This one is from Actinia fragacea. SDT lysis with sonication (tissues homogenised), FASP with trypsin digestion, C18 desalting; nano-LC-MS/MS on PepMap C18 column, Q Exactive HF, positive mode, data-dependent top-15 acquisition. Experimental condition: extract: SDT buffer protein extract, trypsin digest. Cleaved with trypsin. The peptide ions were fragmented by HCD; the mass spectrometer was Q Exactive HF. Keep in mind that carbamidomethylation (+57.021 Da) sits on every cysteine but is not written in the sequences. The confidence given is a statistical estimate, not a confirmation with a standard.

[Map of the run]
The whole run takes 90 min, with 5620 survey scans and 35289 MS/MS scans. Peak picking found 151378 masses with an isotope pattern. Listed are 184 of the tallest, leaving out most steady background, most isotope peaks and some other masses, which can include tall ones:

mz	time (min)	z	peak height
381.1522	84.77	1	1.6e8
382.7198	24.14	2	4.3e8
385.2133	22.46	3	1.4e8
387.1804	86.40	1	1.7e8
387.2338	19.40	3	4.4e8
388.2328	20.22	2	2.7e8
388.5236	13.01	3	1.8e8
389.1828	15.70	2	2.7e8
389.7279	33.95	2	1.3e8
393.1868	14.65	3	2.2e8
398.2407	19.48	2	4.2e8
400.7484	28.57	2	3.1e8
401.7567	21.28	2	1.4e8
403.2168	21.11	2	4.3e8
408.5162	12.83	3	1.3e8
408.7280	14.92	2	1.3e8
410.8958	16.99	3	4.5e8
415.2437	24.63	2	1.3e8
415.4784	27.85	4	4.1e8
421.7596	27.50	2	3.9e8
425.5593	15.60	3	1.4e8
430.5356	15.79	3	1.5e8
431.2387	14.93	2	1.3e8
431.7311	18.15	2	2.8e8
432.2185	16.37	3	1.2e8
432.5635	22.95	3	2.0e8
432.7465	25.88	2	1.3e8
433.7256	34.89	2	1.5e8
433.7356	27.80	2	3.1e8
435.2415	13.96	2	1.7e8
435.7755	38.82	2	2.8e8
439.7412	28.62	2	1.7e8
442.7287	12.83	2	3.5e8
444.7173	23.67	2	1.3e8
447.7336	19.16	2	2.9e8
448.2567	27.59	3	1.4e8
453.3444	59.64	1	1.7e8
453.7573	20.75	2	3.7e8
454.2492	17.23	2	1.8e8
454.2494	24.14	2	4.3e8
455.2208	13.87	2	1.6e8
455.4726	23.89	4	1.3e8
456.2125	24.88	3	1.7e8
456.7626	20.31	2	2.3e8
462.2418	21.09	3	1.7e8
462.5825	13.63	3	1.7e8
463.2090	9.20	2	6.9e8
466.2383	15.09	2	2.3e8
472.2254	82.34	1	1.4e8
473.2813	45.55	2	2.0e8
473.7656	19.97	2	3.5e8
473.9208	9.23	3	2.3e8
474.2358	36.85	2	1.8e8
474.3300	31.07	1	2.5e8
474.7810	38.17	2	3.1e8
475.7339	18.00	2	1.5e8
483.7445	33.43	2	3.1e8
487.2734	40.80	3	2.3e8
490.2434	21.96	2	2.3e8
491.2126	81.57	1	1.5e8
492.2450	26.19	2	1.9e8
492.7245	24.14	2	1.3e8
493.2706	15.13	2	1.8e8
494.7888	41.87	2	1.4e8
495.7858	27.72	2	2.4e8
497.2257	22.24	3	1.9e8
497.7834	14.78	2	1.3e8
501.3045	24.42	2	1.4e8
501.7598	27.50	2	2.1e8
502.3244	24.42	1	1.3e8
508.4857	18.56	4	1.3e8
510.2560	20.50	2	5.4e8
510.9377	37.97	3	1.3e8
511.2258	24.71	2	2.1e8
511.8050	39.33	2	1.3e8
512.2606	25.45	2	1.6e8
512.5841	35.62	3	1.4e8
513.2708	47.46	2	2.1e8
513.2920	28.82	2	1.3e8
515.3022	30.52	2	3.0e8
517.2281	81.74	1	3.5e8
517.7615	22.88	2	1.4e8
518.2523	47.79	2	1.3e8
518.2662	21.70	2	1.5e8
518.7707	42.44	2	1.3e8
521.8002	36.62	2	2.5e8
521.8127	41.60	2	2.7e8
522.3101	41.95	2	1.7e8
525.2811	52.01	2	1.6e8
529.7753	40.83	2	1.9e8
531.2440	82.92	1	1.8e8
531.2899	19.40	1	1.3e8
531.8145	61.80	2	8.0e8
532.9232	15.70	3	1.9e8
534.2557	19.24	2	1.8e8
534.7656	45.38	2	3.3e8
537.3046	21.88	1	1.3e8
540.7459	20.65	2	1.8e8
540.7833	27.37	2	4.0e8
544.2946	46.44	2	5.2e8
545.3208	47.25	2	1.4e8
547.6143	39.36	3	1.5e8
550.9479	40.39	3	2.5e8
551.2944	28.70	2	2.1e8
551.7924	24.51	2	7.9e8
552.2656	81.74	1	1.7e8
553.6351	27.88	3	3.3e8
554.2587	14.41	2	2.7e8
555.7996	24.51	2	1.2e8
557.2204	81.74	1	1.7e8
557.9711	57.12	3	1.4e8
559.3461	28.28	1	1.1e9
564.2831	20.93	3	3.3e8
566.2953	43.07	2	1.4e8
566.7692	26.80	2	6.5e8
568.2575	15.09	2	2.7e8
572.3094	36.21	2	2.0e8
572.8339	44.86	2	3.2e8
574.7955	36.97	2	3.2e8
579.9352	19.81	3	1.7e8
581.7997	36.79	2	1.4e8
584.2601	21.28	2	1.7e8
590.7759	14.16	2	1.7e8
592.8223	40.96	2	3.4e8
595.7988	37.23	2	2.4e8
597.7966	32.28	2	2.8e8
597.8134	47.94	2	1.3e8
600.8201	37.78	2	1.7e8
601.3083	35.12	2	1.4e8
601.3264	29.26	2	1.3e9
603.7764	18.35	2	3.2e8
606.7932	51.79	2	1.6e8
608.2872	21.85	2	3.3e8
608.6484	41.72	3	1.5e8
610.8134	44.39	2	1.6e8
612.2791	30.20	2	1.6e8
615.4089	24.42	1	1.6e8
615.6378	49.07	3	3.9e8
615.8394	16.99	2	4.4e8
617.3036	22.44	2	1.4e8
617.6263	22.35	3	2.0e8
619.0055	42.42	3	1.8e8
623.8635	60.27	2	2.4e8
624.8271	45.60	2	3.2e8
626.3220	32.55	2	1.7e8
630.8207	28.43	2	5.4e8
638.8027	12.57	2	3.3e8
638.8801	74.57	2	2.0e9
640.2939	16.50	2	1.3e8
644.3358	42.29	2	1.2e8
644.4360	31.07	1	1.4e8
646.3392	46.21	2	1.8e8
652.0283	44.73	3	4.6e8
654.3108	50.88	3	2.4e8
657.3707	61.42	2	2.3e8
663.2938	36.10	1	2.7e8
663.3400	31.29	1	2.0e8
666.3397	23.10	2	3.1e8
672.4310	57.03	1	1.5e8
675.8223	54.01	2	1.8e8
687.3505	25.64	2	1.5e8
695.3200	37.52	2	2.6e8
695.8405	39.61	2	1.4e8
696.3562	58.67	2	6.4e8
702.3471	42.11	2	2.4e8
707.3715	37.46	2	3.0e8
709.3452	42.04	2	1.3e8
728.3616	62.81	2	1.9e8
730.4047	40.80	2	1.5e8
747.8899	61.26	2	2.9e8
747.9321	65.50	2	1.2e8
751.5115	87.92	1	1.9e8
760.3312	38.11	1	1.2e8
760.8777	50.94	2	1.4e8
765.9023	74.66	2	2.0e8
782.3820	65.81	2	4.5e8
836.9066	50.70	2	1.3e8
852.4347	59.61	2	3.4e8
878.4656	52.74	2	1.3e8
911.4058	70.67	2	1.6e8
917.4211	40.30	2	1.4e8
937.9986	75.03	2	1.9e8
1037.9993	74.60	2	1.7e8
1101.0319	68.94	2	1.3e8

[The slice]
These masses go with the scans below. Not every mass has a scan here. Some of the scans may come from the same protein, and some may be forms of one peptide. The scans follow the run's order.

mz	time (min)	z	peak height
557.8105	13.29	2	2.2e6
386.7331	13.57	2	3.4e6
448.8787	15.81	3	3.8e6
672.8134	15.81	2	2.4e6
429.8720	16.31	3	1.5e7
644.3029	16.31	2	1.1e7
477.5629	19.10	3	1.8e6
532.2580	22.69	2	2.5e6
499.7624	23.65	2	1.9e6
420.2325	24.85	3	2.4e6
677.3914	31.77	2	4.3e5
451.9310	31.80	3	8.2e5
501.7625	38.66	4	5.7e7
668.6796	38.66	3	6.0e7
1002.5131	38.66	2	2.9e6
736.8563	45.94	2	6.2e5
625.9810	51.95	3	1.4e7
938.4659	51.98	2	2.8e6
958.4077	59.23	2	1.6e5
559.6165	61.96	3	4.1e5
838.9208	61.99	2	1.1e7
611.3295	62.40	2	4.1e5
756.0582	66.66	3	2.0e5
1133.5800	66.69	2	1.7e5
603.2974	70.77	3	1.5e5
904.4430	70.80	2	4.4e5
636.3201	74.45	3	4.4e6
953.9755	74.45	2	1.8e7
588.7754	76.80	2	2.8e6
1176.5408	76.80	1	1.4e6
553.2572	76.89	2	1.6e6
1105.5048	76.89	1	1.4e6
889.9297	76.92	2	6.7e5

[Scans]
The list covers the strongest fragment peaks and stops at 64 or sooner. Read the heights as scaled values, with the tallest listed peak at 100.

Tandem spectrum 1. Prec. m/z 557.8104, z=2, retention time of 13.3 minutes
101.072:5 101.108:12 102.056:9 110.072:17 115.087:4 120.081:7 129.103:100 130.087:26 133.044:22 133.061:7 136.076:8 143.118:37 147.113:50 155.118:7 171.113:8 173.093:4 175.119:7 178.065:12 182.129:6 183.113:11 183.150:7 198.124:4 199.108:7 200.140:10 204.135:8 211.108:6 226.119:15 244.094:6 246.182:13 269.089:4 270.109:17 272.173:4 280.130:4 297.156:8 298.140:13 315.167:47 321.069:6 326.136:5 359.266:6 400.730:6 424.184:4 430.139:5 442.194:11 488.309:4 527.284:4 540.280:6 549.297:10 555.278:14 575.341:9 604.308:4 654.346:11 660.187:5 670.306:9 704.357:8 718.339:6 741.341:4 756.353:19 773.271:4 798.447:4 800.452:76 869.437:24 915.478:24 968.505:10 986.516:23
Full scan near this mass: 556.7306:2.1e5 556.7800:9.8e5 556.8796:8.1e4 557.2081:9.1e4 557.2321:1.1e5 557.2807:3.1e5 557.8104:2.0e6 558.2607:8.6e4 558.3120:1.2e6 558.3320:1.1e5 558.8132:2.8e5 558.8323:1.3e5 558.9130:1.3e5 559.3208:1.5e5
Peak labels: y1 +K = 147.11; y2 +V = 246.18; y3 +L = 359.27; y4 +E = 488.31; y5 +S = 575.34; y7 +PQ = 800.45; y7^2 = 400.73; y8 +D = 915.48; y9 +A = 986.52; b2 +KA = 200.14; b3 +D = 315.17; b5 +PQ = 540.28; b7 +SE = 756.35; b8 +L = 869.44; b9 +V = 968.51; y1-18 = 129.10; y1-17 = 130.09; b2-18 = 182.13; b2-17 = 183.11; b3-18 = 297.16; b3-17 = 298.14; a1 = 101.11; precursor-17^2 = 549.30; int PQ-28 = 198.12; int PQ = 226.12; int PQSE = 442.19; int PQSEL = 555.28; int PQSELV = 654.35; immonium Q = 101.07; immonium E = 102.06
Possible peptides: {"KADPQSELVK": "99%"}
Protein: Uncharacterized protein LOC116289438 (LOC116289438, A0A6P8HHZ6, Actinia tenebrosa)

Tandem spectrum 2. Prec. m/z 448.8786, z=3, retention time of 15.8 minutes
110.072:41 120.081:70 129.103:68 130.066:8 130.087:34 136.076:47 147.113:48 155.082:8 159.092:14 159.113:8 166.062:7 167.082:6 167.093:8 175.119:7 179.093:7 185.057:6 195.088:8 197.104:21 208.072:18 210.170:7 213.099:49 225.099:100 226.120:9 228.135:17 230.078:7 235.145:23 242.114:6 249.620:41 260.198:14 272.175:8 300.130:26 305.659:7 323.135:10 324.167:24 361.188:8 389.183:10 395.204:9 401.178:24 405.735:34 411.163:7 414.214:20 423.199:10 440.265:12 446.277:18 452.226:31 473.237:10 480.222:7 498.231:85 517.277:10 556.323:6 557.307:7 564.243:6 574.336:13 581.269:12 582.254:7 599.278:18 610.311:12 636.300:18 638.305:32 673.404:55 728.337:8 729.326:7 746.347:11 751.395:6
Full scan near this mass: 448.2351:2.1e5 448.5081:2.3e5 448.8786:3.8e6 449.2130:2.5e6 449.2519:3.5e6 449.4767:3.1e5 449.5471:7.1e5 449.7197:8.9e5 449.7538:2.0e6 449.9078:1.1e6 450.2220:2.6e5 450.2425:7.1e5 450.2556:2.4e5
Peak labels: y2 +HG = 213.10; y3 +S = 300.13; y4 +T = 401.18; y5 +P = 498.23; y5^2 = 249.62; b2 +DN = 230.08; b6 = 599.28; b7 +F = 746.35; y2-18 = 195.09; y5-18 = 480.22; b6-18 = 581.27; b6-17 = 582.25; b7-18 = 728.34; b7-17 = 729.33; int PGS = 242.11; int PGSF = 389.18; int PTSH = 423.20; immonium H = 110.07; immonium F = 120.08
Possible peptides: {"DNKPGSFTPTSHG": "99%"}
Protein: Uncharacterized protein LOC116294986 (LOC116294986, A0A6P8HTI4, Actinia tenebrosa)

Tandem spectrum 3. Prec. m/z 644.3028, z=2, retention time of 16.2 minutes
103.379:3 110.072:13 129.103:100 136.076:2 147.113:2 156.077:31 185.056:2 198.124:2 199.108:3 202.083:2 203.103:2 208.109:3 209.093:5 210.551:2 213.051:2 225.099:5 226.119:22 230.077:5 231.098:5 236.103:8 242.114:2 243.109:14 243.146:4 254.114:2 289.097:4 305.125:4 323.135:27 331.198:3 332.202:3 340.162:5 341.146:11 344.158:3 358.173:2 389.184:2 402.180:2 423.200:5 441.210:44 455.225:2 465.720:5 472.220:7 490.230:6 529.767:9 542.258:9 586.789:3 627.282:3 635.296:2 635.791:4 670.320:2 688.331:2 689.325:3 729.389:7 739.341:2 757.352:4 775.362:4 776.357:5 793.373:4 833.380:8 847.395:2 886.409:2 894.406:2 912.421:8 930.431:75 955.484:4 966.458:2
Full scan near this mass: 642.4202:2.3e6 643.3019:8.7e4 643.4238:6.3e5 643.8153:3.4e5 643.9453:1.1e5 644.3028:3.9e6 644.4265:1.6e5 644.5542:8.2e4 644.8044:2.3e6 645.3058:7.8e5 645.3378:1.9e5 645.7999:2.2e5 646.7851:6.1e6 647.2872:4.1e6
Compared with scan 2, the neutral mass is about 57.02 Da lighter. Recurring here: that scan's b2. Shifted by that mass: that scan's y2 to 156.08 (y1 here), y3 to 243.11 (y2 here), y4 to 344.16 (y3 here), y5 to 441.21 (y4 here).
Peak labels: y1 +H = 156.08; y2 +S = 243.11; y3 +T = 344.16; y4 +P = 441.21; y5 +T = 542.26; y6 +F = 689.33; y7 +S = 776.36; y8 +G = 833.38; y9 +P = 930.43; y9^2 = 465.72; y10^2 +K = 529.77; y11^2 +N = 586.79; b2 +DN = 230.08; b3 +K = 358.17; b4 +P = 455.23; b8 = 847.40; y2-18 = 225.10; y4-18 = 423.20; y9-18 = 912.42; b2-17 = 213.05; b3-18 = 340.16; b3-17 = 341.15; a2 = 202.08; precursor-18^2 = 635.30; precursor-17^2 = 635.79; int TP = 199.11; int PGS = 242.11; int NK = 243.15; int PGSF = 389.18; int PGSFT = 490.23; immonium H = 110.07
Possible peptides: {"DNKPGSFTPTSH": "99%"}
Protein: Uncharacterized protein LOC116294986 (LOC116294986, A0A6P8HTI4, Actinia tenebrosa)

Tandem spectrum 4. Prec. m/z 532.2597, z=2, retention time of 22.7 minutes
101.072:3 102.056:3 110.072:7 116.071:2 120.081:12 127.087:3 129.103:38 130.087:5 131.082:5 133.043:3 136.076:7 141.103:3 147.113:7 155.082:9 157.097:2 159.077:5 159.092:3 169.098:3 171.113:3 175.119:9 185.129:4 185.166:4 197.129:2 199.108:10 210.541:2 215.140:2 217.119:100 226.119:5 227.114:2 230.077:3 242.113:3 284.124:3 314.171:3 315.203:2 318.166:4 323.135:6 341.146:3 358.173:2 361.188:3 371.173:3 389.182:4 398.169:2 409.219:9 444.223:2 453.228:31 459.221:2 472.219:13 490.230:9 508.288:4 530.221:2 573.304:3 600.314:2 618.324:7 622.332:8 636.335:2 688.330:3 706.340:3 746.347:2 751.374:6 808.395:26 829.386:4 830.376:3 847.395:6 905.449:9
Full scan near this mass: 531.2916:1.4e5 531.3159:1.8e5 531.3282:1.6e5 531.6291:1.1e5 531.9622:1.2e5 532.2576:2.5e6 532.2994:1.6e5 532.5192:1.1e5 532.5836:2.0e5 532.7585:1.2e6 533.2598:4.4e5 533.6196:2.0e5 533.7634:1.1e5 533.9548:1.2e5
Against scan 3, the neutral mass is about 224.09 Da lighter. Recurring here: scan 3's b2, b3 and b8. Moved by the same mass: scan 3's y4 to 217.12 (y2 here), y5 to 318.17 (y3 here), y9 to 706.34 (y7 here).
Peak labels: y2 +PT = 217.12; y3 +T = 318.17; y7 = 706.34; b2 +DN = 230.08; b3 +K = 358.17; b7 = 746.35; b8 +T = 847.40; y1-18 = 102.06; y2-18 = 199.11; y7-18 = 688.33; b3-17 = 341.15; b8-18 = 829.39; b8-17 = 830.38; int PGS = 242.11; int PGSF = 389.18; int PGSFT = 490.23; immonium F = 120.08
Possible peptides: {"DNKPGSFTPT": "50%"}
Protein: Uncharacterized protein LOC116294986 (LOC116294986, A0A6P8HTI4, Actinia tenebrosa), if the peptide is right

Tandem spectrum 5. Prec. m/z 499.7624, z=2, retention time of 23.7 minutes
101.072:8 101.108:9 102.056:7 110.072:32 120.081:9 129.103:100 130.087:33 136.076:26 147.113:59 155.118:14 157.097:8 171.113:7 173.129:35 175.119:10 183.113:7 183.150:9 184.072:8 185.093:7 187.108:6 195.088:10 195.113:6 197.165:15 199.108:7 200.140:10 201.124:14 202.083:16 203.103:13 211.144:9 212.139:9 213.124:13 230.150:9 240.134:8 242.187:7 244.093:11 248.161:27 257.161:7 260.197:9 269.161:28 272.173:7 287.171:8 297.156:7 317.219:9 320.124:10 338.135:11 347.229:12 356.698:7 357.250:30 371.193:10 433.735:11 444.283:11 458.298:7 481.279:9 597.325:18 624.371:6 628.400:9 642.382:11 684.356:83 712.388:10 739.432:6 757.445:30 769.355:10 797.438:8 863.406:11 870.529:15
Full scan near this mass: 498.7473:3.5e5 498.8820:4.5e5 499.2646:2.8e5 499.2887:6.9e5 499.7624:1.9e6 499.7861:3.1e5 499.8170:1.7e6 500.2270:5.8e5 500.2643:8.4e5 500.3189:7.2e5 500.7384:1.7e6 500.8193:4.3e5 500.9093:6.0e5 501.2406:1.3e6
Peak labels: y1 +K = 147.11; y2 +T = 248.16; y3 +V = 347.23; y5 +SY = 597.33; y6 +S = 684.36; y7 +I = 797.44; b3 +GGS = 202.08; y1-18 = 129.10; y1-17 = 130.09; y2-18 = 230.15; y8-18^2 = 433.74; b3-18 = 184.07; b4-18 = 297.16; int SSY-18 = 320.12; int SSY = 338.14; immonium K = 101.11; immonium Y = 136.08
Possible peptides: {"GGSISSYVTK": "99%"}
Protein: Ectonucleoside triphosphate diphosphohydrolase 2-like (LOC116307007, A0A6P8J723, Actinia tenebrosa)

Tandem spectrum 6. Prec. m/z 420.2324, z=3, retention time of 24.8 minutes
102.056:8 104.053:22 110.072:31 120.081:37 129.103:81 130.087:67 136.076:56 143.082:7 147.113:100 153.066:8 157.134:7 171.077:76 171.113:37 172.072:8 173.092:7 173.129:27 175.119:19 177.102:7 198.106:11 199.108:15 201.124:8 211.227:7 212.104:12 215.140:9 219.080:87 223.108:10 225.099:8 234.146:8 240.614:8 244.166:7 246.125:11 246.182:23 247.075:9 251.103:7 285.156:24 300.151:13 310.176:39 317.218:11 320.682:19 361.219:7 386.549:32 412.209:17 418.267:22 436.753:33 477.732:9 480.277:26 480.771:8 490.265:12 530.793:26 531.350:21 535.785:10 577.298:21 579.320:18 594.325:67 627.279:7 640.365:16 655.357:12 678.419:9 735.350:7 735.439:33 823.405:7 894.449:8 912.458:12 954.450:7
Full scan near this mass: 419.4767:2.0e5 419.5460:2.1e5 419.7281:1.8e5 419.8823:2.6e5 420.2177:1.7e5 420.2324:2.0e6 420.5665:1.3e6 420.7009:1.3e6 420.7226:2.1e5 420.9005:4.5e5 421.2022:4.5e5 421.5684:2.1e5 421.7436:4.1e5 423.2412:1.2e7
Peak labels: y1 +K = 147.11; y2 +V = 246.18; y3 +A = 317.22; y4 +T = 418.27; y5 +L = 531.35; y6 +F = 678.42; y7 +G = 735.44; y8^2 +H = 436.75; y10^2 +TS = 530.79; y11^2 +P = 579.32; y11^3 = 386.55; b2 +TP = 199.11; y1-18 = 129.10; y1-17 = 130.09; y4-17^2 = 201.12; b8-18 = 823.41; b8-18^2 = 412.21; a2 = 171.11; immonium H = 110.07; immonium F = 120.08
Possible peptides: {"TPTSHGFLTAVK": "99%"}
Protein: Uncharacterized protein LOC116294986 (LOC116294986, A0A6P8HTI4, Actinia tenebrosa)

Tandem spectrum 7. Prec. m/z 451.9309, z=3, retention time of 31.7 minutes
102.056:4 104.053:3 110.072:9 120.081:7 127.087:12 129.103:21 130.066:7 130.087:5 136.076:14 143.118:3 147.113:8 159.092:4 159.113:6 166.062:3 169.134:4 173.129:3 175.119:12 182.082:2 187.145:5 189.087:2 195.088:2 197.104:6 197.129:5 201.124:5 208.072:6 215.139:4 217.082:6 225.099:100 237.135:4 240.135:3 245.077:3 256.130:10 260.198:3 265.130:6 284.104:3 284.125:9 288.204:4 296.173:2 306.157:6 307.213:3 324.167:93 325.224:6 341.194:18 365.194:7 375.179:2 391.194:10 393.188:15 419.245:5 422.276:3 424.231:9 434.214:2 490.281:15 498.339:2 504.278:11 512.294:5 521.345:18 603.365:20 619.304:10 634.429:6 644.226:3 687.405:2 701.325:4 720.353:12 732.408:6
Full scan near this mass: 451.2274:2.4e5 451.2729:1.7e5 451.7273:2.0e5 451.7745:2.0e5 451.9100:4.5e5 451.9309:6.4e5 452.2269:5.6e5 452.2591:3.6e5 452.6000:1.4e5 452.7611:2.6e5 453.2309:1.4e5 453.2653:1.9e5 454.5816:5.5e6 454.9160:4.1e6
Peak labels: y1 +R = 175.12; y3 +SQ[+0.9840] = 391.19; y4 +I = 504.28; y5 +D = 619.30; y6 +T = 720.35; b3 +KPV = 325.22; b4 +P = 422.28; b5 +V = 521.35; b6 +I = 634.43; b3-18 = 307.21
Possible peptides: {"KPVPVITDISQ[+0.9840]R": "90%"}
Protein: Uncharacterized protein LOC116289438 (LOC116289438, A0A6P8HHZ6, Actinia tenebrosa)

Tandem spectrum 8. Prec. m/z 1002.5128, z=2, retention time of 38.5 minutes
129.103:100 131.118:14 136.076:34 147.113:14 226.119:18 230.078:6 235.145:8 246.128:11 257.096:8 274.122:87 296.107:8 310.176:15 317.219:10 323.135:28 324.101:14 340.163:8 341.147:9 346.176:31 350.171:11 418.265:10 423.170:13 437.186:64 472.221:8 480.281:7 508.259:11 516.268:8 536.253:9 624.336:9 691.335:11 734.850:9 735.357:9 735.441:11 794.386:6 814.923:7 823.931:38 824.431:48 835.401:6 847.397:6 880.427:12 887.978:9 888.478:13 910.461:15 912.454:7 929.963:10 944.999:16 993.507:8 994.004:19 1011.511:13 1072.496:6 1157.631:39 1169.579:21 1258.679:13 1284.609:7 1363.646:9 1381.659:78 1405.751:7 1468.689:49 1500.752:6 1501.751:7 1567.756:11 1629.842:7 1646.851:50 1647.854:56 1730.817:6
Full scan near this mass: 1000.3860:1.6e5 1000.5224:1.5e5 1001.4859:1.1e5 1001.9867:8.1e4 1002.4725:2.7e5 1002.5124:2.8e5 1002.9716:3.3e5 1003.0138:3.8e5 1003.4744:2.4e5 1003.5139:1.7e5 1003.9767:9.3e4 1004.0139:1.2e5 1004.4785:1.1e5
Relative to scan 3, this peptide measures about 716.42 Da heavier. Recurring here: that scan's b2 and b8. Shifted by that mass, divided by the ion's charge: that scan's y4 to 1157.63 (y11 here), y5 to 1258.68 (y12 here), y6 to 1405.75 (y13 here), y9 to 1646.85 (y16 here), y9^2 to 823.93 (y16^2 here).
Peak labels: y1 +K = 147.11; y3 +AV = 317.22; y4 +T = 418.27; y7 +GFL = 735.44; y11 = 1157.63; y12 +T = 1258.68; y13 +F = 1405.75; y16 +PGS = 1646.85; y16^2 = 823.93; y17^2 +K = 887.98; y18^2 +N = 945.00; b2 +DN = 230.08; b8 = 847.40; y1-18 = 129.10; y16-17 = 1629.84; y16-18^2 = 814.92; b3-18 = 340.16; b3-17 = 341.15; b16-18^2 = 835.40; precursor-18^2 = 993.51; precursor-17^2 = 994.00; int FTP = 346.18; y16^2 iso1 = 824.43; y17^2 iso1 = 888.48; y16 iso1 = 1647.85
Possible peptides: {"DNKPGSFTPTSHGFLTAVK": "99%"}
Protein: Uncharacterized protein LOC116294986 (LOC116294986, A0A6P8HTI4, Actinia tenebrosa)

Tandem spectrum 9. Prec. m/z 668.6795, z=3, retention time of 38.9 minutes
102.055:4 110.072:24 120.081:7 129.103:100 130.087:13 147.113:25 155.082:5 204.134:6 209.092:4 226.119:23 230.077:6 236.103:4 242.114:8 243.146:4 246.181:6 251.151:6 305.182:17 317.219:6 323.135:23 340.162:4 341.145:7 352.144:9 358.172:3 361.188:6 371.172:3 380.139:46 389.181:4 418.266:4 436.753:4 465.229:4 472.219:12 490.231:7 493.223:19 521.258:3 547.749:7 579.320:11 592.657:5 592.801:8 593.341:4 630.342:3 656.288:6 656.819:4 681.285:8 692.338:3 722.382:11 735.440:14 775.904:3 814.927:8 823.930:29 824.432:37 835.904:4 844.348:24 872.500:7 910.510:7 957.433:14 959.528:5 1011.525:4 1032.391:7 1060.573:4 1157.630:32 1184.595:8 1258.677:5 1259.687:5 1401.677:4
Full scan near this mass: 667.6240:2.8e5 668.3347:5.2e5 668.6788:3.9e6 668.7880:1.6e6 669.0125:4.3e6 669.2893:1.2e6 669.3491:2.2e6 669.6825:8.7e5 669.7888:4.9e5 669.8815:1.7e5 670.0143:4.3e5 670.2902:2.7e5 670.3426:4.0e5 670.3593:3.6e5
Same neutral mass as scan 8, at another charge and at about the same time. Shared peaks include scan 8's b2, y1, y3, y4, y7, y11, y12 and y16^2.
Peak labels: y1 +K = 147.11; y2 +V = 246.18; y3 +A = 317.22; y4 +T = 418.27; y7 +GFL = 735.44; y8 +H = 872.50; y8^2 = 436.75; y9 +S = 959.53; y10 +T = 1060.57; y11 +P = 1157.63; y11^2 = 579.32; y12 +T = 1258.68; y16^2 = 823.93; b2 +DN = 230.08; b3 +K = 358.17; y1-18 = 129.10; y1-17 = 130.09; y16-18^2 = 814.93; b3-18 = 340.16; b3-17 = 341.15; int PGS = 242.11; int PGSF = 389.18; int PGSFT = 490.23; immonium H = 110.07; immonium F = 120.08; y16^2 iso1 = 824.43; y12 iso1 = 1259.69
Possible peptides: {"DNKPGSFTPTSHGFLTAVK": "99%"}
Protein: Uncharacterized protein LOC116294986 (LOC116294986, A0A6P8HTI4, Actinia tenebrosa)

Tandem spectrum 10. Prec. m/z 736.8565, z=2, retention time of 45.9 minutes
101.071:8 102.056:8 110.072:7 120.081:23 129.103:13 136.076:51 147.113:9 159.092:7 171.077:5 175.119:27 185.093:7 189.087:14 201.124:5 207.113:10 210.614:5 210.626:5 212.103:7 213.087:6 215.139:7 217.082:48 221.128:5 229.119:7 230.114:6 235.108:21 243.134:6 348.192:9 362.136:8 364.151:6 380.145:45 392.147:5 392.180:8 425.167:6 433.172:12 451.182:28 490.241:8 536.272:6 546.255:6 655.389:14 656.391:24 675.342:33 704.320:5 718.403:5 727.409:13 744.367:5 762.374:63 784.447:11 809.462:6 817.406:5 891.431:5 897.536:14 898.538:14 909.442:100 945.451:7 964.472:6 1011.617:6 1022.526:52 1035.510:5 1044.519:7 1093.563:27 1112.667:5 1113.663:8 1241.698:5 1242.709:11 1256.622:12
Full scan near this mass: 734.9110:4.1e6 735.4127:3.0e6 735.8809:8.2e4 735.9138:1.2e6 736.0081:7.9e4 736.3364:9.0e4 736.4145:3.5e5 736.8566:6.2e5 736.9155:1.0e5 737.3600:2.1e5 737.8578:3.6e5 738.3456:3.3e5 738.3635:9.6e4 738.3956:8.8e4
Peak labels: y1 +R = 175.12; y6 = 675.34; y7 +S = 762.37; y8 +F = 909.44; y9 +L = 1022.53; y10 +A = 1093.56; y11 +Y = 1256.62; b2 +SE = 217.08; b3 +Y = 380.15; b4 +A = 451.18; y7-18 = 744.37; y8-18 = 891.43; b3-18 = 362.14; b4-18 = 433.17; b5-18 = 546.26; a2 = 189.09; int VE-28 = 201.12; int YA-28 = 207.11; int VE = 229.12; int YA = 235.11; int YAL = 348.19; int EYA = 364.15; immonium E = 102.06; immonium F = 120.08; immonium Y = 136.08
Possible peptides: {"SEYALFSGTNVER": "99%"}
Protein: Thimet oligopeptidase-like (LOC116297513, A0A6P8HZ08, Actinia tenebrosa)

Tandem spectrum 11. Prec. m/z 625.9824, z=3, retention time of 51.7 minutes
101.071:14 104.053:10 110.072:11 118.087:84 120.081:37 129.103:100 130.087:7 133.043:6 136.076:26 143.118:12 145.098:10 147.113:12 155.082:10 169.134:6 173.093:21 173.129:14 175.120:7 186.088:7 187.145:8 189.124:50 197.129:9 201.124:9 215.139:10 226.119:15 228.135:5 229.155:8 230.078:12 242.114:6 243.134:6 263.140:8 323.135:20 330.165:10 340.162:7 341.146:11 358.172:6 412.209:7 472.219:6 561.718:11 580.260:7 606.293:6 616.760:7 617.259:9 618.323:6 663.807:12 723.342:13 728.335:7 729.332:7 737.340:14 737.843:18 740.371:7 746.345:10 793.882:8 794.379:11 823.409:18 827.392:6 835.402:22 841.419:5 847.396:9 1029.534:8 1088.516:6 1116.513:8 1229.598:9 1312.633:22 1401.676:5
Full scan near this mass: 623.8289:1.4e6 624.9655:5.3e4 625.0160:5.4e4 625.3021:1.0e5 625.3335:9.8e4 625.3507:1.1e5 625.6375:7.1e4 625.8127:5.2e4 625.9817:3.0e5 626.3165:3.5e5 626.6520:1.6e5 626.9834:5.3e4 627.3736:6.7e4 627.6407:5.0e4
Relative to scan 8, the neutral mass is about 128.09 Da lighter. Recurring here: that scan's b2 and b8. Moved by the same mass: that scan's y11 to 1029.53 (y10 here).
Peak labels: y1 +V = 118.09; y2 +A = 189.12; y10 = 1029.53; b2 +DN = 230.08; b3 +K = 358.17; b7 = 746.35; b8 +T = 847.40; b13^2 = 663.81; b14^2 +F = 737.34; b15^2 +L = 793.88; b3-18 = 340.16; b3-17 = 341.15; b7-18 = 728.34; b16-18^2 = 835.40; int PGS = 242.11; immonium H = 110.07; immonium F = 120.08; b14^2 iso1 = 737.84; b15^2 iso1 = 794.38
Possible peptides: {"DNKPGSFTPTSHGFLTAV": "99%"}
Protein: Uncharacterized protein LOC116294986 (LOC116294986, A0A6P8HTI4, Actinia tenebrosa)

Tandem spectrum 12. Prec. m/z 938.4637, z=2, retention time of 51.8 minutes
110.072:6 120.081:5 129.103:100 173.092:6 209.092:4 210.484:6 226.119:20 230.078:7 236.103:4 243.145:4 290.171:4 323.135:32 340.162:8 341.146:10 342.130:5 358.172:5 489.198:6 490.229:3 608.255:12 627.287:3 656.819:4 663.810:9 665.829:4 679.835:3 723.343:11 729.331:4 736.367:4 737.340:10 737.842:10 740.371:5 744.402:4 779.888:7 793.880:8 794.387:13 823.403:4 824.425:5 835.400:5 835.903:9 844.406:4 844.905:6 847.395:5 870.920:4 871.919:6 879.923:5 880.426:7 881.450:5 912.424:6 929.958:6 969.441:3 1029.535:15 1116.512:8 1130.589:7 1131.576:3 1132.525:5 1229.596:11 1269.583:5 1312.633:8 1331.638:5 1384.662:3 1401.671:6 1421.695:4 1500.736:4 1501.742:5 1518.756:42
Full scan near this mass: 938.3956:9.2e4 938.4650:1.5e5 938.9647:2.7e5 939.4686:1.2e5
The same neutral mass as scan 11, at another charge and at about the same time. The peaks in common include scan 11's b2, b3, b8, b13^2, b14^2, b15^2 and y10.
Peak labels: y3 +TAV = 290.17; y7 = 744.40; y10 +PTS = 1029.54; y11 +T = 1130.59; y14 +GSF = 1421.70; y15 +P = 1518.76; b2 +DN = 230.08; b3 +K = 358.17; b8 = 847.40; b11 +PTS = 1132.53; b12 +H = 1269.58; b13^2 +G = 663.81; b14^2 +F = 737.34; b15^2 +L = 793.88; b16^2 +T = 844.41; b17^2 +A = 879.92; y15-18 = 1500.74; b3-18 = 340.16; b3-17 = 341.15; b16-18^2 = 835.40; b17-18^2 = 870.92; precursor-17^2 = 929.96; int PGSFT = 490.23; int PTSHGF = 627.29; immonium H = 110.07; immonium F = 120.08; b14^2 iso1 = 737.84; b15^2 iso1 = 794.39; b16-18^2 iso1 = 835.90; b16^2 iso1 = 844.91; b17^2 iso1 = 880.43; y15-18 iso1 = 1501.74
Possible peptides: {"DNKPGSFTPTSHGFLTAV": "99%"}
Protein: Uncharacterized protein LOC116294986 (LOC116294986, A0A6P8HTI4, Actinia tenebrosa)

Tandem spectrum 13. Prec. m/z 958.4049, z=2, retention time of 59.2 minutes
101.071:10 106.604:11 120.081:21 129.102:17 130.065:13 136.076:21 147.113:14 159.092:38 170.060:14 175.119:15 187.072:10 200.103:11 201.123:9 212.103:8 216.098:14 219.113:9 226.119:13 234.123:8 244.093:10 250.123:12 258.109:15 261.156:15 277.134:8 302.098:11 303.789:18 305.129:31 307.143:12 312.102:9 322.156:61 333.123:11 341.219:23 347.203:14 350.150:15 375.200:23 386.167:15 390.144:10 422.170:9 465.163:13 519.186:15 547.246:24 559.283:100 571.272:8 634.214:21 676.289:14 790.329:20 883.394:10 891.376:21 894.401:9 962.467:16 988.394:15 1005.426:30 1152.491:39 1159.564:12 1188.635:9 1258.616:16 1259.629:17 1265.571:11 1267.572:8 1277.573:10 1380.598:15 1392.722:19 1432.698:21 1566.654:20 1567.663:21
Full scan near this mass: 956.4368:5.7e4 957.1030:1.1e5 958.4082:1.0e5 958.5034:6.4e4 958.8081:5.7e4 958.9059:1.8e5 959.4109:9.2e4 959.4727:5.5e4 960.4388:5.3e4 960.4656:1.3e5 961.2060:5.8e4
Peak labels: y1 +K = 147.11; y3 +GG = 261.16; y4 +N = 375.20; y6 +GD = 547.25; y7 +E = 676.29; y8 +N = 790.33; y9 +T = 891.38; y10 +N = 1005.43; y11 +F = 1152.49; y12 +L = 1265.57; y13 +D = 1380.60; y15 +GE = 1566.65; b2 +WY = 350.15; y1-18 = 129.10; y10-17 = 988.39; a2 = 322.16; int GED = 302.10; int YGED = 465.16; immonium F = 120.08; immonium Y = 136.08; immonium W = 159.09; y15 iso1 = 1567.66
Possible peptides: {"WYGEDLFNTNEGDNGGK": "90%"}
Protein: Uncharacterized protein LOC116294986 (LOC116294986, A0A6P8HTI4, Actinia tenebrosa)

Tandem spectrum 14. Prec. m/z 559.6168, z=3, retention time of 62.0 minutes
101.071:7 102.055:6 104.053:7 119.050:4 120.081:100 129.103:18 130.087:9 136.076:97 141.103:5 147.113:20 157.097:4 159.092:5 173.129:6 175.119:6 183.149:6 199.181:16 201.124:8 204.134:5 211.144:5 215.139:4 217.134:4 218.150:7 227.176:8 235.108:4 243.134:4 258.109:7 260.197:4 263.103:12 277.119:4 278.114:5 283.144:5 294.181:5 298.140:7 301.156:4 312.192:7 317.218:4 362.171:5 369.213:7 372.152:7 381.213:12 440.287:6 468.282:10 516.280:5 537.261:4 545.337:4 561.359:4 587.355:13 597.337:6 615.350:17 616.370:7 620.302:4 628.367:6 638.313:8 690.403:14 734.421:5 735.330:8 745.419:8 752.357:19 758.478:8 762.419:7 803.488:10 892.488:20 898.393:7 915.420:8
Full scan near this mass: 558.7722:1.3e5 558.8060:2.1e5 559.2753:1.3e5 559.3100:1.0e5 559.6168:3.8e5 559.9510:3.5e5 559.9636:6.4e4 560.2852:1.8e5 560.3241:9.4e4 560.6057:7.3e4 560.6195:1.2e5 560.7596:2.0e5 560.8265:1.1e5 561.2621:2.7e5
Peak labels: y1 +K = 147.11; y2 +A = 218.15; y3 +Y = 381.21; y5 +EQ = 638.31; y6 +N = 752.36; y7 +Y = 915.42; b5 = 516.28; b6 +V = 615.35; b7 +F = 762.42; y1-18 = 129.10; y1-17 = 130.09; y2-17 = 201.12; y5-18 = 620.30; y6-17 = 735.33; y7-17 = 898.39; b6-18 = 597.34; a2 = 217.13; a6 = 587.36; a7 = 734.42; int GV = 157.10; int PL-28 = 183.15; int PL = 211.14; int LT = 215.14; int YA = 235.11; int EQ = 258.11; int YN = 278.11; int PLT-18 = 294.18; int PLT = 312.19; int PLTG = 369.21; int NEQ = 372.15; int PLTGV = 468.28; immonium Q = 101.07; immonium E = 102.06; immonium F = 120.08; immonium Y = 136.08
Possible peptides: {"FPLTGVFYNEQYAK": "99%"}
Protein: Uncharacterized protein LOC116294986 (LOC116294986, A0A6P8HTI4, Actinia tenebrosa)

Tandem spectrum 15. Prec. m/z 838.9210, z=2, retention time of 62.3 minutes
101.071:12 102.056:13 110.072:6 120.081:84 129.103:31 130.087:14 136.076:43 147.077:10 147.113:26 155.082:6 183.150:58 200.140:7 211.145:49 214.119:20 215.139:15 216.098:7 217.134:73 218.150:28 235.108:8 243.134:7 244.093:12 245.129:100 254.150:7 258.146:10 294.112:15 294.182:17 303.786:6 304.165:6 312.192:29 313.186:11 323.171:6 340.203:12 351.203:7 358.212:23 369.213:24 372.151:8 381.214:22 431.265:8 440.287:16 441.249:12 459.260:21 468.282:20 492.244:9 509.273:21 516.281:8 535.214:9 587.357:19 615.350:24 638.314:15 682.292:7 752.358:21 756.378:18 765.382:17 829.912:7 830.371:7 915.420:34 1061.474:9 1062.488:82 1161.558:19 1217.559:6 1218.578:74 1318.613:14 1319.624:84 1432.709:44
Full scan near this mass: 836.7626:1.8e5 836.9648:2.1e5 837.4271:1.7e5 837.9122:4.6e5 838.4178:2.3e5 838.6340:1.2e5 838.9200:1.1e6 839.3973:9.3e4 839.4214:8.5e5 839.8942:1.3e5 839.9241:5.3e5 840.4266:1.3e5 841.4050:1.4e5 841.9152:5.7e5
Same neutral mass as scan 14, in a different charge state and at about the same time. Shared peaks include scan 14's b5, b6, y1, y2, y3, y5, y6 and y7.
Peak labels: y1 +K = 147.11; y2 +A = 218.15; y3 +Y = 381.21; y4 +Q = 509.27; y5 +E = 638.31; y6 +N = 752.36; y7 +Y = 915.42; y8 +F = 1062.49; y9 +V = 1161.56; y10 +G = 1218.58; y11 +T = 1319.62; y12 +L = 1432.71; y13^2 +P = 765.38; b2 +FP = 245.13; b3 +L = 358.21; b4 +T = 459.26; b5 +G = 516.28; b6 +V = 615.35; y1-18 = 129.10; y1-17 = 130.09; y2-18 = 200.14; y4-17 = 492.24; y13-18^2 = 756.38; b3-18 = 340.20; b4-18 = 441.25; a2 = 217.13; a4 = 431.27; a6 = 587.36; precursor-18^2 = 829.91; int PL-28 = 183.15; int PL = 211.15; int LT = 215.14; int NE-28 = 216.10; int YA = 235.11; int NE = 244.09; int TGV = 258.15; int PLT-18 = 294.18; int GVF = 304.17; int PLT = 312.19; int PLTG = 369.21; int NEQ = 372.15; int PLTGV = 468.28; int YNEQ = 535.21; immonium Q = 101.07; immonium E = 102.06; immonium F = 120.08; immonium Y = 136.08
Possible peptides: {"FPLTGVFYNEQYAK": "99%"}
Protein: Uncharacterized protein LOC116294986 (LOC116294986, A0A6P8HTI4, Actinia tenebrosa)

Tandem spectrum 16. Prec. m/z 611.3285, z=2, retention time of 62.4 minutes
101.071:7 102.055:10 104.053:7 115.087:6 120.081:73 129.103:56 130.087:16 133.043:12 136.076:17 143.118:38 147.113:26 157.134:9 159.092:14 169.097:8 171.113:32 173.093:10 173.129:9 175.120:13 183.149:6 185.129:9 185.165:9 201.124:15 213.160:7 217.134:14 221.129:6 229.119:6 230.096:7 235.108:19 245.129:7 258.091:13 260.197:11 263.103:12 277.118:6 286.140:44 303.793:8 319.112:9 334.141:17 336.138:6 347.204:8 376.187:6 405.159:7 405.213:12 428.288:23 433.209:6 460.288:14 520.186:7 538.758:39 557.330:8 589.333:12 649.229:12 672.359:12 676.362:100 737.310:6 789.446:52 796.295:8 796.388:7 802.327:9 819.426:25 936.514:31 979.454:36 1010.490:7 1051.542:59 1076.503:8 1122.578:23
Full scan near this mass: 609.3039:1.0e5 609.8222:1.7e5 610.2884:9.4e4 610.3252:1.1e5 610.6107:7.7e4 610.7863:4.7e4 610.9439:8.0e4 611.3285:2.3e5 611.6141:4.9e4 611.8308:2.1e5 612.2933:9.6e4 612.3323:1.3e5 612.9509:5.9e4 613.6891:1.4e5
Peak labels: y1 +R = 175.12; y3 +AT = 347.20; y4 +L = 460.29; y5 +E = 589.33; y6 +S = 676.36; y7 +L = 789.45; y8 +F = 936.51; y9 +D = 1051.54; y10 +A = 1122.58; b2 +VA = 171.11; b3 +D = 286.14; b4 +F = 433.21; a2 = 143.12; a4 = 405.21; int LA-28 = 157.13; int AT = 173.09; int LS-28 = 173.13; int LA = 185.13; int LS = 201.12; int DF-28 = 235.11; int DF = 263.10; int ADF = 334.14; int DFL = 376.19; immonium E = 102.06; immonium F = 120.08
Possible peptides: {"VADFLSELATR": "99%"}
Protein: Thimet oligopeptidase-like (LOC116297513, A0A6P8HZ08, Actinia tenebrosa)

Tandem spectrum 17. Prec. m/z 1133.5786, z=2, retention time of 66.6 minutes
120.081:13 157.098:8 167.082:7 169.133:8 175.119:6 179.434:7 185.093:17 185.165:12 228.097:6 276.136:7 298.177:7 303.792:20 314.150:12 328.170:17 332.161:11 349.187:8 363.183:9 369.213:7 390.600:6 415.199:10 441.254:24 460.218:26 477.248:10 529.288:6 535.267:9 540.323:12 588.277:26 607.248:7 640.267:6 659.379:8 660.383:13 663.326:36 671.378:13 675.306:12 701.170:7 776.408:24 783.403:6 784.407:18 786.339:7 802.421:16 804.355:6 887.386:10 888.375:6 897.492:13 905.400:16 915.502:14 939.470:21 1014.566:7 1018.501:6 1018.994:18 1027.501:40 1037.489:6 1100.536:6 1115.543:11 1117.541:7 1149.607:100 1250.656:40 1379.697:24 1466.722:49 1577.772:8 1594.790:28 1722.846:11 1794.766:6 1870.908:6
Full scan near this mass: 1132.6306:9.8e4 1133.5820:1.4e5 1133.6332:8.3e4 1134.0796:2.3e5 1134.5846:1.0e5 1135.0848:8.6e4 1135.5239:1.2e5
Peak labels: y1 +R = 175.12; y3 +GM = 363.18; y5 +TA = 535.27; y7 +GA = 663.33; y8 +L = 776.41; y9 +Y = 939.47; y11 +PI = 1149.61; y12 +T = 1250.66; y13 +E = 1379.70; y14 +S = 1466.72; y15 +Q = 1594.79; y16 +Q = 1722.85; y19^2 +PSF = 1027.50; b10 = 1117.54; y15-17 = 1577.77; y19-18^2 = 1018.50; y19-17^2 = 1018.99; b7-17 = 783.40; b10-17 = 1100.54; a2 = 185.17; int PS-28 = 157.10; int PS-18 = 167.08; int PS = 185.09; int FQ = 276.14; int PSF-18 = 314.15; int PSF = 332.16; int PSFQ = 460.22; int PSFQQ = 588.28; int PSFQQS = 675.31; immonium F = 120.08
Possible peptides: {"LVPSFQQSETPIYLGATAGMR": "99%"}
Protein: Ectonucleoside triphosphate diphosphohydrolase 2-like (LOC116307007, A0A6P8J723, Actinia tenebrosa)

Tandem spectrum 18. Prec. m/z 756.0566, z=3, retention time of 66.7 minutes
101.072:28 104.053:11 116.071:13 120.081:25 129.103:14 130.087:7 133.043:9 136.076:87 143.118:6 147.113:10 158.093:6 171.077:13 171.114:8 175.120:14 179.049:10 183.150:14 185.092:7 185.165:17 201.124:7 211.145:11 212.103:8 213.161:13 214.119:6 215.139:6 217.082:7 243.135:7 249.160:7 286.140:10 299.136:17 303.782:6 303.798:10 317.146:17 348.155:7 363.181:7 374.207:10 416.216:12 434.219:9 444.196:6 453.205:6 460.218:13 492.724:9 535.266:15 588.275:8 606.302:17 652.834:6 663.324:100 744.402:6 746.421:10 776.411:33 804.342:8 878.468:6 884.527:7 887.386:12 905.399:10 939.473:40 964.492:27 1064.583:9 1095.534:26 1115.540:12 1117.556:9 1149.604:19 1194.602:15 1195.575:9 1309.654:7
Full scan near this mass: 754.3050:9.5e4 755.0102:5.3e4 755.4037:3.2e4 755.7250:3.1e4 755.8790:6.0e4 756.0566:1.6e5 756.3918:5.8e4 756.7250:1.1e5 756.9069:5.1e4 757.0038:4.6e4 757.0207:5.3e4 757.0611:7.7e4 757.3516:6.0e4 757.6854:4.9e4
The same neutral mass as scan 17, in a different charge state and at about the same time. Recurring here: that scan's b10, y1, y3, y5, y7, y8, y9 and y11.
Peak labels: y1 +R = 175.12; y3 +GM = 363.18; y4 +A = 434.22; y5 +T = 535.27; y6 +A = 606.30; y7 +G = 663.32; y8 +L = 776.41; y9 +Y = 939.47; y11 +PI = 1149.60; b2 +LV = 213.16; b10 = 1117.56; y1-17 = 158.09; a2 = 185.17; int LG-28 = 143.12; int LG = 171.11; int PI-28 = 183.15; int PS = 185.09; int PI = 211.15; int SE = 217.08; int PIY = 374.21; int PSFQ = 460.22; int PSFQQ = 588.28; immonium Q = 101.07; immonium M = 104.05; immonium F = 120.08; immonium Y = 136.08
Possible peptides: {"LVPSFQQSETPIYLGATAGMR": "99%"}
Protein: Ectonucleoside triphosphate diphosphohydrolase 2-like (LOC116307007, A0A6P8J723, Actinia tenebrosa)

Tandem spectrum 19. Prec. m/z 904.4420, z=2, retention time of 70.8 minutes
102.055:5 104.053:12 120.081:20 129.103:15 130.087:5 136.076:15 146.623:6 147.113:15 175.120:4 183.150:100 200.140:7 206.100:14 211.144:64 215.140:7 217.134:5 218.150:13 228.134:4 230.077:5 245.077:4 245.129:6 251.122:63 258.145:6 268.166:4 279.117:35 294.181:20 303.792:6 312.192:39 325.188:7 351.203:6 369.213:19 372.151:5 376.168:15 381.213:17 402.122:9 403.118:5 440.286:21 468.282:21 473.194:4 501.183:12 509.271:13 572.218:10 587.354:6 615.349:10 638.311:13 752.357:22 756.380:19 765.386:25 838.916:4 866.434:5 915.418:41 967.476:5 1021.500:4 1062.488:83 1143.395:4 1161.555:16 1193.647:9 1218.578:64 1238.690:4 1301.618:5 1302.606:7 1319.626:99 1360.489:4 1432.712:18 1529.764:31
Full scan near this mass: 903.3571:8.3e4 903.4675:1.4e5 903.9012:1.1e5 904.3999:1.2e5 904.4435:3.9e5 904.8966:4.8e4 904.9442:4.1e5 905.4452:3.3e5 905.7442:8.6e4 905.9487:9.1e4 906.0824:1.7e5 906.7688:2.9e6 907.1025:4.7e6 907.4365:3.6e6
Compared with scan 14, the neutral mass is about 131.04 Da heavier. Recurring here: that scan's y1, y2, y3, y5, y6 and y7.
Peak labels: y1 +K = 147.11; y2 +A = 218.15; y3 +Y = 381.21; y4 +Q = 509.27; y5 +E = 638.31; y6 +N = 752.36; y7 +Y = 915.42; y8 +F = 1062.49; y9 +V = 1161.56; y10 +G = 1218.58; y11 +T = 1319.63; y12 +L = 1432.71; y13 +P = 1529.76; y13^2 = 765.39; y14^2 +F = 838.92; b2 +MF = 279.12; b3 +P = 376.17; y1-18 = 129.10; y1-17 = 130.09; y2-18 = 200.14; y11-18 = 1301.62; y11-17 = 1302.61; y13-18^2 = 756.38; a2 = 251.12; int PL-28 = 183.15; int PL = 211.14; int LT = 215.14; int FP-28 = 217.13; int FP = 245.13; int TGV = 258.15; int PLT-18 = 294.18; int PLT = 312.19; int PLTG = 369.21; int NEQ = 372.15; int PLTGV = 468.28; int PLTGVF = 615.35; immonium E = 102.06; immonium M = 104.05; immonium F = 120.08; immonium Y = 136.08
Possible peptides: {"MFPLTGVFYNEQYAK": "99%"}
Protein: Uncharacterized protein LOC116294986 (LOC116294986, A0A6P8HTI4, Actinia tenebrosa)

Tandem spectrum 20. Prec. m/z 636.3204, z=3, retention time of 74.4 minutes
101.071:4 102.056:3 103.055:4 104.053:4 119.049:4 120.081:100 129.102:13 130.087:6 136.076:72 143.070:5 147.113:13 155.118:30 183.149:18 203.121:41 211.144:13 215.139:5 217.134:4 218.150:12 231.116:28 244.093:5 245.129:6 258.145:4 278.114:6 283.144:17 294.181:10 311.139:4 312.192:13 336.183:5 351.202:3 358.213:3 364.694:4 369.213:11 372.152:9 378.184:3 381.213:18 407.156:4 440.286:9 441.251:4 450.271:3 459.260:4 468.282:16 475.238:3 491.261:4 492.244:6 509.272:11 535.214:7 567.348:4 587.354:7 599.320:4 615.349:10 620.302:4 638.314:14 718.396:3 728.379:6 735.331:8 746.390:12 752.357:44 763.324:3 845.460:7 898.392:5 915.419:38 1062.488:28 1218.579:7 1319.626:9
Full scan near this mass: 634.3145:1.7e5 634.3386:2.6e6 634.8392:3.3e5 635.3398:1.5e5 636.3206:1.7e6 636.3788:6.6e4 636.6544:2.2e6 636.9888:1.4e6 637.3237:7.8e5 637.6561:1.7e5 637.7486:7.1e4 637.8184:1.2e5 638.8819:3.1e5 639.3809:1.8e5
Compared with scan 19, this peptide measures about 99.07 Da heavier. Shared peaks include that scan's y3, y4, y5, y6, y7, y8, y10 and y11. Shifted by that mass: scan 19's b2 to 378.18 (b3 here), b3 to 475.24 (b4 here).
Peak labels: y1 +K = 147.11; y2 +A = 218.15; y3 +Y = 381.21; y4 +Q = 509.27; y5 +E = 638.31; y6 +N = 752.36; y7 +Y = 915.42; y8 +F = 1062.49; y10 +GV = 1218.58; y11 +T = 1319.63; b2 +VM = 231.12; b3 +F = 378.18; b4 +P = 475.24; b7 +LTG = 746.39; b8 +V = 845.46; y1-18 = 129.10; y1-17 = 130.09; y4-18 = 491.26; y4-17 = 492.24; y5-18 = 620.30; y6-17 = 735.33; y7-17 = 898.39; b7-18 = 728.38; a2 = 203.12; a7 = 718.40; int PL-28 = 183.15; int PL = 211.14; int LT = 215.14; int FP-28 = 217.13; int NE = 244.09; int FP = 245.13; int TGV = 258.15; int YN = 278.11; int FY-28 = 283.14; int PLT-18 = 294.18; int FY = 311.14; int PLT = 312.19; int FPL = 358.21; int PLTG = 369.21; int NEQ = 372.15; int YNE = 407.16; int FPLT = 459.26; int PLTGV = 468.28; int YNEQ = 535.21; int PLTGVF = 615.35; immonium Q = 101.07; immonium E = 102.06; immonium M = 104.05; immonium F = 120.08; immonium Y = 136.08
Possible peptides: {"VMFPLTGVFYNEQYAK": "99%"}
Protein: Uncharacterized protein LOC116294986 (LOC116294986, A0A6P8HTI4, Actinia tenebrosa)

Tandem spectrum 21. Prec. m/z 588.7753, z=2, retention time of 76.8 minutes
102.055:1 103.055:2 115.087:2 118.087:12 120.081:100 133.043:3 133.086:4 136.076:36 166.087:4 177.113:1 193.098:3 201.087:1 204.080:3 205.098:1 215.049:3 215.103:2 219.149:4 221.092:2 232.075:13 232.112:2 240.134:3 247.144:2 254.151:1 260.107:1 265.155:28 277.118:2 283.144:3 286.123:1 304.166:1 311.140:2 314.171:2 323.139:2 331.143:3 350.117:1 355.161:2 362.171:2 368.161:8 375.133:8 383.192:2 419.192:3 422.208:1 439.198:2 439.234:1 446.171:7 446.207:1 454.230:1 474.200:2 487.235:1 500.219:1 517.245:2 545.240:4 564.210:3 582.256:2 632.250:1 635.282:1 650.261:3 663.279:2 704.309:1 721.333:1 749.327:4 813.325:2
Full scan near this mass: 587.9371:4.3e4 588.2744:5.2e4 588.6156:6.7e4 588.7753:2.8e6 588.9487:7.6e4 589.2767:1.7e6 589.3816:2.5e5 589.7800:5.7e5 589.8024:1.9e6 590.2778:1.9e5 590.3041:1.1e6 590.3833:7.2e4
Peak labels: y1 +V = 118.09; y2 +F = 265.16; b2 +AC = 232.08; b3 +V = 331.14; b4 +D = 446.17; b5 +V = 545.24; b7 +FG = 749.33; y2-18 = 247.14; a2 = 204.08; a5 = 517.25; a7 = 721.33; int GY-28 = 193.10; int FG = 205.10; int VD = 215.10; int GY = 221.09; int CV-28 = 232.11; int CV = 260.11; int YF-28 = 283.14; int VFG = 304.17; int YF = 311.14; int VDV = 314.17; int DVF = 362.17; int FGY = 368.16; int CVD = 375.13; int DVFG = 419.19; int CVDV = 474.20; immonium F = 120.08; immonium C(cam) = 133.04; immonium Y = 136.08
Possible peptides: {"ACVDVFGYFV": "99%"}
Protein: Uncharacterized protein LOC116294986 (LOC116294986, A0A6P8HTI4, Actinia tenebrosa)

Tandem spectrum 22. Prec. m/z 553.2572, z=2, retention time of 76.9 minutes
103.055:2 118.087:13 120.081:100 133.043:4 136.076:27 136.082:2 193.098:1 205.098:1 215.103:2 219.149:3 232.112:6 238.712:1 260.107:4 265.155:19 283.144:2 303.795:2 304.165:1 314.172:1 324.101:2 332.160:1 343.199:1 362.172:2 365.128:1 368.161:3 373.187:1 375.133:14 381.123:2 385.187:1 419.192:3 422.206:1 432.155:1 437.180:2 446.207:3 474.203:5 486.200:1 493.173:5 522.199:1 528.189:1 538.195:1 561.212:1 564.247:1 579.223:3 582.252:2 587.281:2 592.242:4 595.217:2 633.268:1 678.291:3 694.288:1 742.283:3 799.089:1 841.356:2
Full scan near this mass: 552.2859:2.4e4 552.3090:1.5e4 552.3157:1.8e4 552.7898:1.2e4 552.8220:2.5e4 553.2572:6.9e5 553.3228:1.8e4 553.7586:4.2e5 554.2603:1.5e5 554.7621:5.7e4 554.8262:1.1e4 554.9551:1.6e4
Relative to scan 21, the neutral mass is about 71.04 Da lighter. Shared peaks include that scan's y1 and y2. Shifted by that mass: scan 21's b3 to 260.11 (b2 here), b4 to 375.13 (b3 here), b5 to 474.20 (b4 here), b7 to 678.29 (b6 here).
Peak labels: y1 +V = 118.09; y2 +F = 265.16; b2 +CV = 260.11; b3 +D = 375.13; b4 +V = 474.20; b6 +FG = 678.29; b7 +Y = 841.36; a1 = 133.04; a2 = 232.11; a4 = 446.21; int FG = 205.10; int VD = 215.10; int VFG = 304.17; int VDV = 314.17; int DVF = 362.17; int FGY = 368.16; int DVFG = 419.19; immonium F = 120.08; immonium Y = 136.08
Possible peptides: {"CVDVFGYFV": "98%"}
Protein: Uncharacterized protein LOC116294986 (LOC116294986, A0A6P8HTI4, Actinia tenebrosa)

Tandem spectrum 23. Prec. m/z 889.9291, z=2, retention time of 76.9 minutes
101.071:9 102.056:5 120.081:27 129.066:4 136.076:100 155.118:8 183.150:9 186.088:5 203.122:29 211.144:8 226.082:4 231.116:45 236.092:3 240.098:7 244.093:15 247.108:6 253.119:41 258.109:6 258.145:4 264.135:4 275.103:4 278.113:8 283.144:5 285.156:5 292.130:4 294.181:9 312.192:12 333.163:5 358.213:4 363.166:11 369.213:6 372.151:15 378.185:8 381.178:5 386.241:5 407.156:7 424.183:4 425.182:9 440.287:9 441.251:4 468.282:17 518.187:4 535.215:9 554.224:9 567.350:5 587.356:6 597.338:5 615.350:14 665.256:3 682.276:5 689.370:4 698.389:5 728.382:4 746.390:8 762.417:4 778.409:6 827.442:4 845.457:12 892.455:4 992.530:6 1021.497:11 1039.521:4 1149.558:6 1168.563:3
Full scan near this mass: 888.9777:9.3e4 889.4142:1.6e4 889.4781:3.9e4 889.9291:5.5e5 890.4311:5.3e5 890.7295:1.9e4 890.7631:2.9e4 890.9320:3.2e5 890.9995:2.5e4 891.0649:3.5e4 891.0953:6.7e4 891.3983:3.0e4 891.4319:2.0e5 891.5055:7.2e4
Relative to scan 20, the neutral mass is about 128.10 Da lighter. Recurring here: scan 20's b2, b3, b7 and b8. Moved by the same mass: scan 20's y3 to 253.12 (y2 here), y4 to 381.18 (y3 here).
Peak labels: y2 +YA = 253.12; y3 +Q = 381.18; b2 +VM = 231.12; b3 +F = 378.19; b6 +PLT = 689.37; b7 +G = 746.39; b8 +V = 845.46; b9 +F = 992.53; y3-18 = 363.17; b7-18 = 728.38; b8-18 = 827.44; a2 = 203.12; int PL-28 = 183.15; int PL = 211.14; int NE-18 = 226.08; int EQ-18 = 240.10; int NE = 244.09; int EQ = 258.11; int TGV = 258.15; int QY-28 = 264.14; int YN = 278.11; int QY = 292.13; int PLT-18 = 294.18; int PLT = 312.19; int FPL = 358.21; int PLTG = 369.21; int NEQ = 372.15; int YNE = 407.16; int FYN = 425.18; int PLTGV = 468.28; int YNEQ = 535.22; int FYNE = 554.22; int PLTGVF = 615.35; immonium Q = 101.07; immonium E = 102.06; immonium F = 120.08; immonium Y = 136.08
Possible peptides: {"VMFPLTGVFYNEQYA": "99%"}
Protein: Uncharacterized protein LOC116294986 (LOC116294986, A0A6P8HTI4, Actinia tenebrosa)

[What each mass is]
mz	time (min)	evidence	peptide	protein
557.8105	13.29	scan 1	KADPQSELVK	Uncharacterized protein LOC116289438 (A0A6P8HHZ6)
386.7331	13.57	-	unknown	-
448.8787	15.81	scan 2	DNKPGSFTPTSHG	Uncharacterized protein LOC116294986 (A0A6P8HTI4)
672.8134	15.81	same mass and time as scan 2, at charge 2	DNKPGSFTPTSHG	Uncharacterized protein LOC116294986 (A0A6P8HTI4)
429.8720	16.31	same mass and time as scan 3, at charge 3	DNKPGSFTPTSH	Uncharacterized protein LOC116294986 (A0A6P8HTI4)
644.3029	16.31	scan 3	DNKPGSFTPTSH	Uncharacterized protein LOC116294986 (A0A6P8HTI4)
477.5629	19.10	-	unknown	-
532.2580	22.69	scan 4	DNKPGSFTPT (uncertain)	Uncharacterized protein LOC116294986 (A0A6P8HTI4), if the peptide is right
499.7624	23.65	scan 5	GGSISSYVTK	Ectonucleoside triphosphate diphosphohydrolase 2-like (A0A6P8J723)
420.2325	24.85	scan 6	TPTSHGFLTAVK	Uncharacterized protein LOC116294986 (A0A6P8HTI4)
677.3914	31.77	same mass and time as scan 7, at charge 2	KPVPVITDISQ[+0.9840]R	Uncharacterized protein LOC116289438 (A0A6P8HHZ6)
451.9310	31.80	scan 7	KPVPVITDISQ[+0.9840]R	Uncharacterized protein LOC116289438 (A0A6P8HHZ6)
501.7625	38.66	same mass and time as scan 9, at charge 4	DNKPGSFTPTSHGFLTAVK	Uncharacterized protein LOC116294986 (A0A6P8HTI4)
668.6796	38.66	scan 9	DNKPGSFTPTSHGFLTAVK	Uncharacterized protein LOC116294986 (A0A6P8HTI4)
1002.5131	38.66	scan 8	DNKPGSFTPTSHGFLTAVK	Uncharacterized protein LOC116294986 (A0A6P8HTI4)
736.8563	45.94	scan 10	SEYALFSGTNVER	Thimet oligopeptidase-like (A0A6P8HZ08)
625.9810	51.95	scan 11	DNKPGSFTPTSHGFLTAV	Uncharacterized protein LOC116294986 (A0A6P8HTI4)
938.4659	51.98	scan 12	DNKPGSFTPTSHGFLTAV	Uncharacterized protein LOC116294986 (A0A6P8HTI4)
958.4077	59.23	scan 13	WYGEDLFNTNEGDNGGK	Uncharacterized protein LOC116294986 (A0A6P8HTI4)
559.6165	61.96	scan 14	FPLTGVFYNEQYAK	Uncharacterized protein LOC116294986 (A0A6P8HTI4)
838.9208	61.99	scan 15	FPLTGVFYNEQYAK	Uncharacterized protein LOC116294986 (A0A6P8HTI4)
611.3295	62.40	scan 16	VADFLSELATR	Thimet oligopeptidase-like (A0A6P8HZ08)
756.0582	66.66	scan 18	LVPSFQQSETPIYLGATAGMR	Ectonucleoside triphosphate diphosphohydrolase 2-like (A0A6P8J723)
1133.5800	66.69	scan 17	LVPSFQQSETPIYLGATAGMR	Ectonucleoside triphosphate diphosphohydrolase 2-like (A0A6P8J723)
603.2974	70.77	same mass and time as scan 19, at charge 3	MFPLTGVFYNEQYAK	Uncharacterized protein LOC116294986 (A0A6P8HTI4)
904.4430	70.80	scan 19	MFPLTGVFYNEQYAK	Uncharacterized protein LOC116294986 (A0A6P8HTI4)
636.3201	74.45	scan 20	VMFPLTGVFYNEQYAK	Uncharacterized protein LOC116294986 (A0A6P8HTI4)
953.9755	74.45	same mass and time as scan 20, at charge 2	VMFPLTGVFYNEQYAK	Uncharacterized protein LOC116294986 (A0A6P8HTI4)
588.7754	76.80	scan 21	ACVDVFGYFV	Uncharacterized protein LOC116294986 (A0A6P8HTI4)
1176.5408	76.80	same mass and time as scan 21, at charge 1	ACVDVFGYFV	Uncharacterized protein LOC116294986 (A0A6P8HTI4)
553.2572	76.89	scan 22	CVDVFGYFV	Uncharacterized protein LOC116294986 (A0A6P8HTI4)
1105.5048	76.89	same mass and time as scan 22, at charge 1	CVDVFGYFV	Uncharacterized protein LOC116294986 (A0A6P8HTI4)
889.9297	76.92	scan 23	VMFPLTGVFYNEQYA	Uncharacterized protein LOC116294986 (A0A6P8HTI4)

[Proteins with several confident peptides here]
- Scans 1 and 7: 2 peptides of Uncharacterized protein LOC116289438 (LOC116289438, A0A6P8HHZ6, Actinia tenebrosa). These scans cover residues 10-21 and 70-79 of its 346 residues.
- Scans 2, 3, 6, 8, 9, 11, 12, 13, 14, 15, 19, 20, 21, 22 and 23: 12 peptides of Uncharacterized protein LOC116294986 (LOC116294986, A0A6P8HTI4, Actinia tenebrosa). These scans cover residues 44-62, 107-122 and 161-187 of its 187 residues. Scan 4 may belong here too.
- Scans 5, 17 and 18: 2 peptides of Ectonucleoside triphosphate diphosphohydrolase 2-like (LOC116307007, A0A6P8J723, Actinia tenebrosa). These scans cover residues 2-11 and 31-51 of its 358 residues.
- Scans 10 and 16: 2 peptides of Thimet oligopeptidase-like (LOC116297513, A0A6P8HZ08, Actinia tenebrosa). These scans cover residues 277-287 and 472-484 of its 665 residues.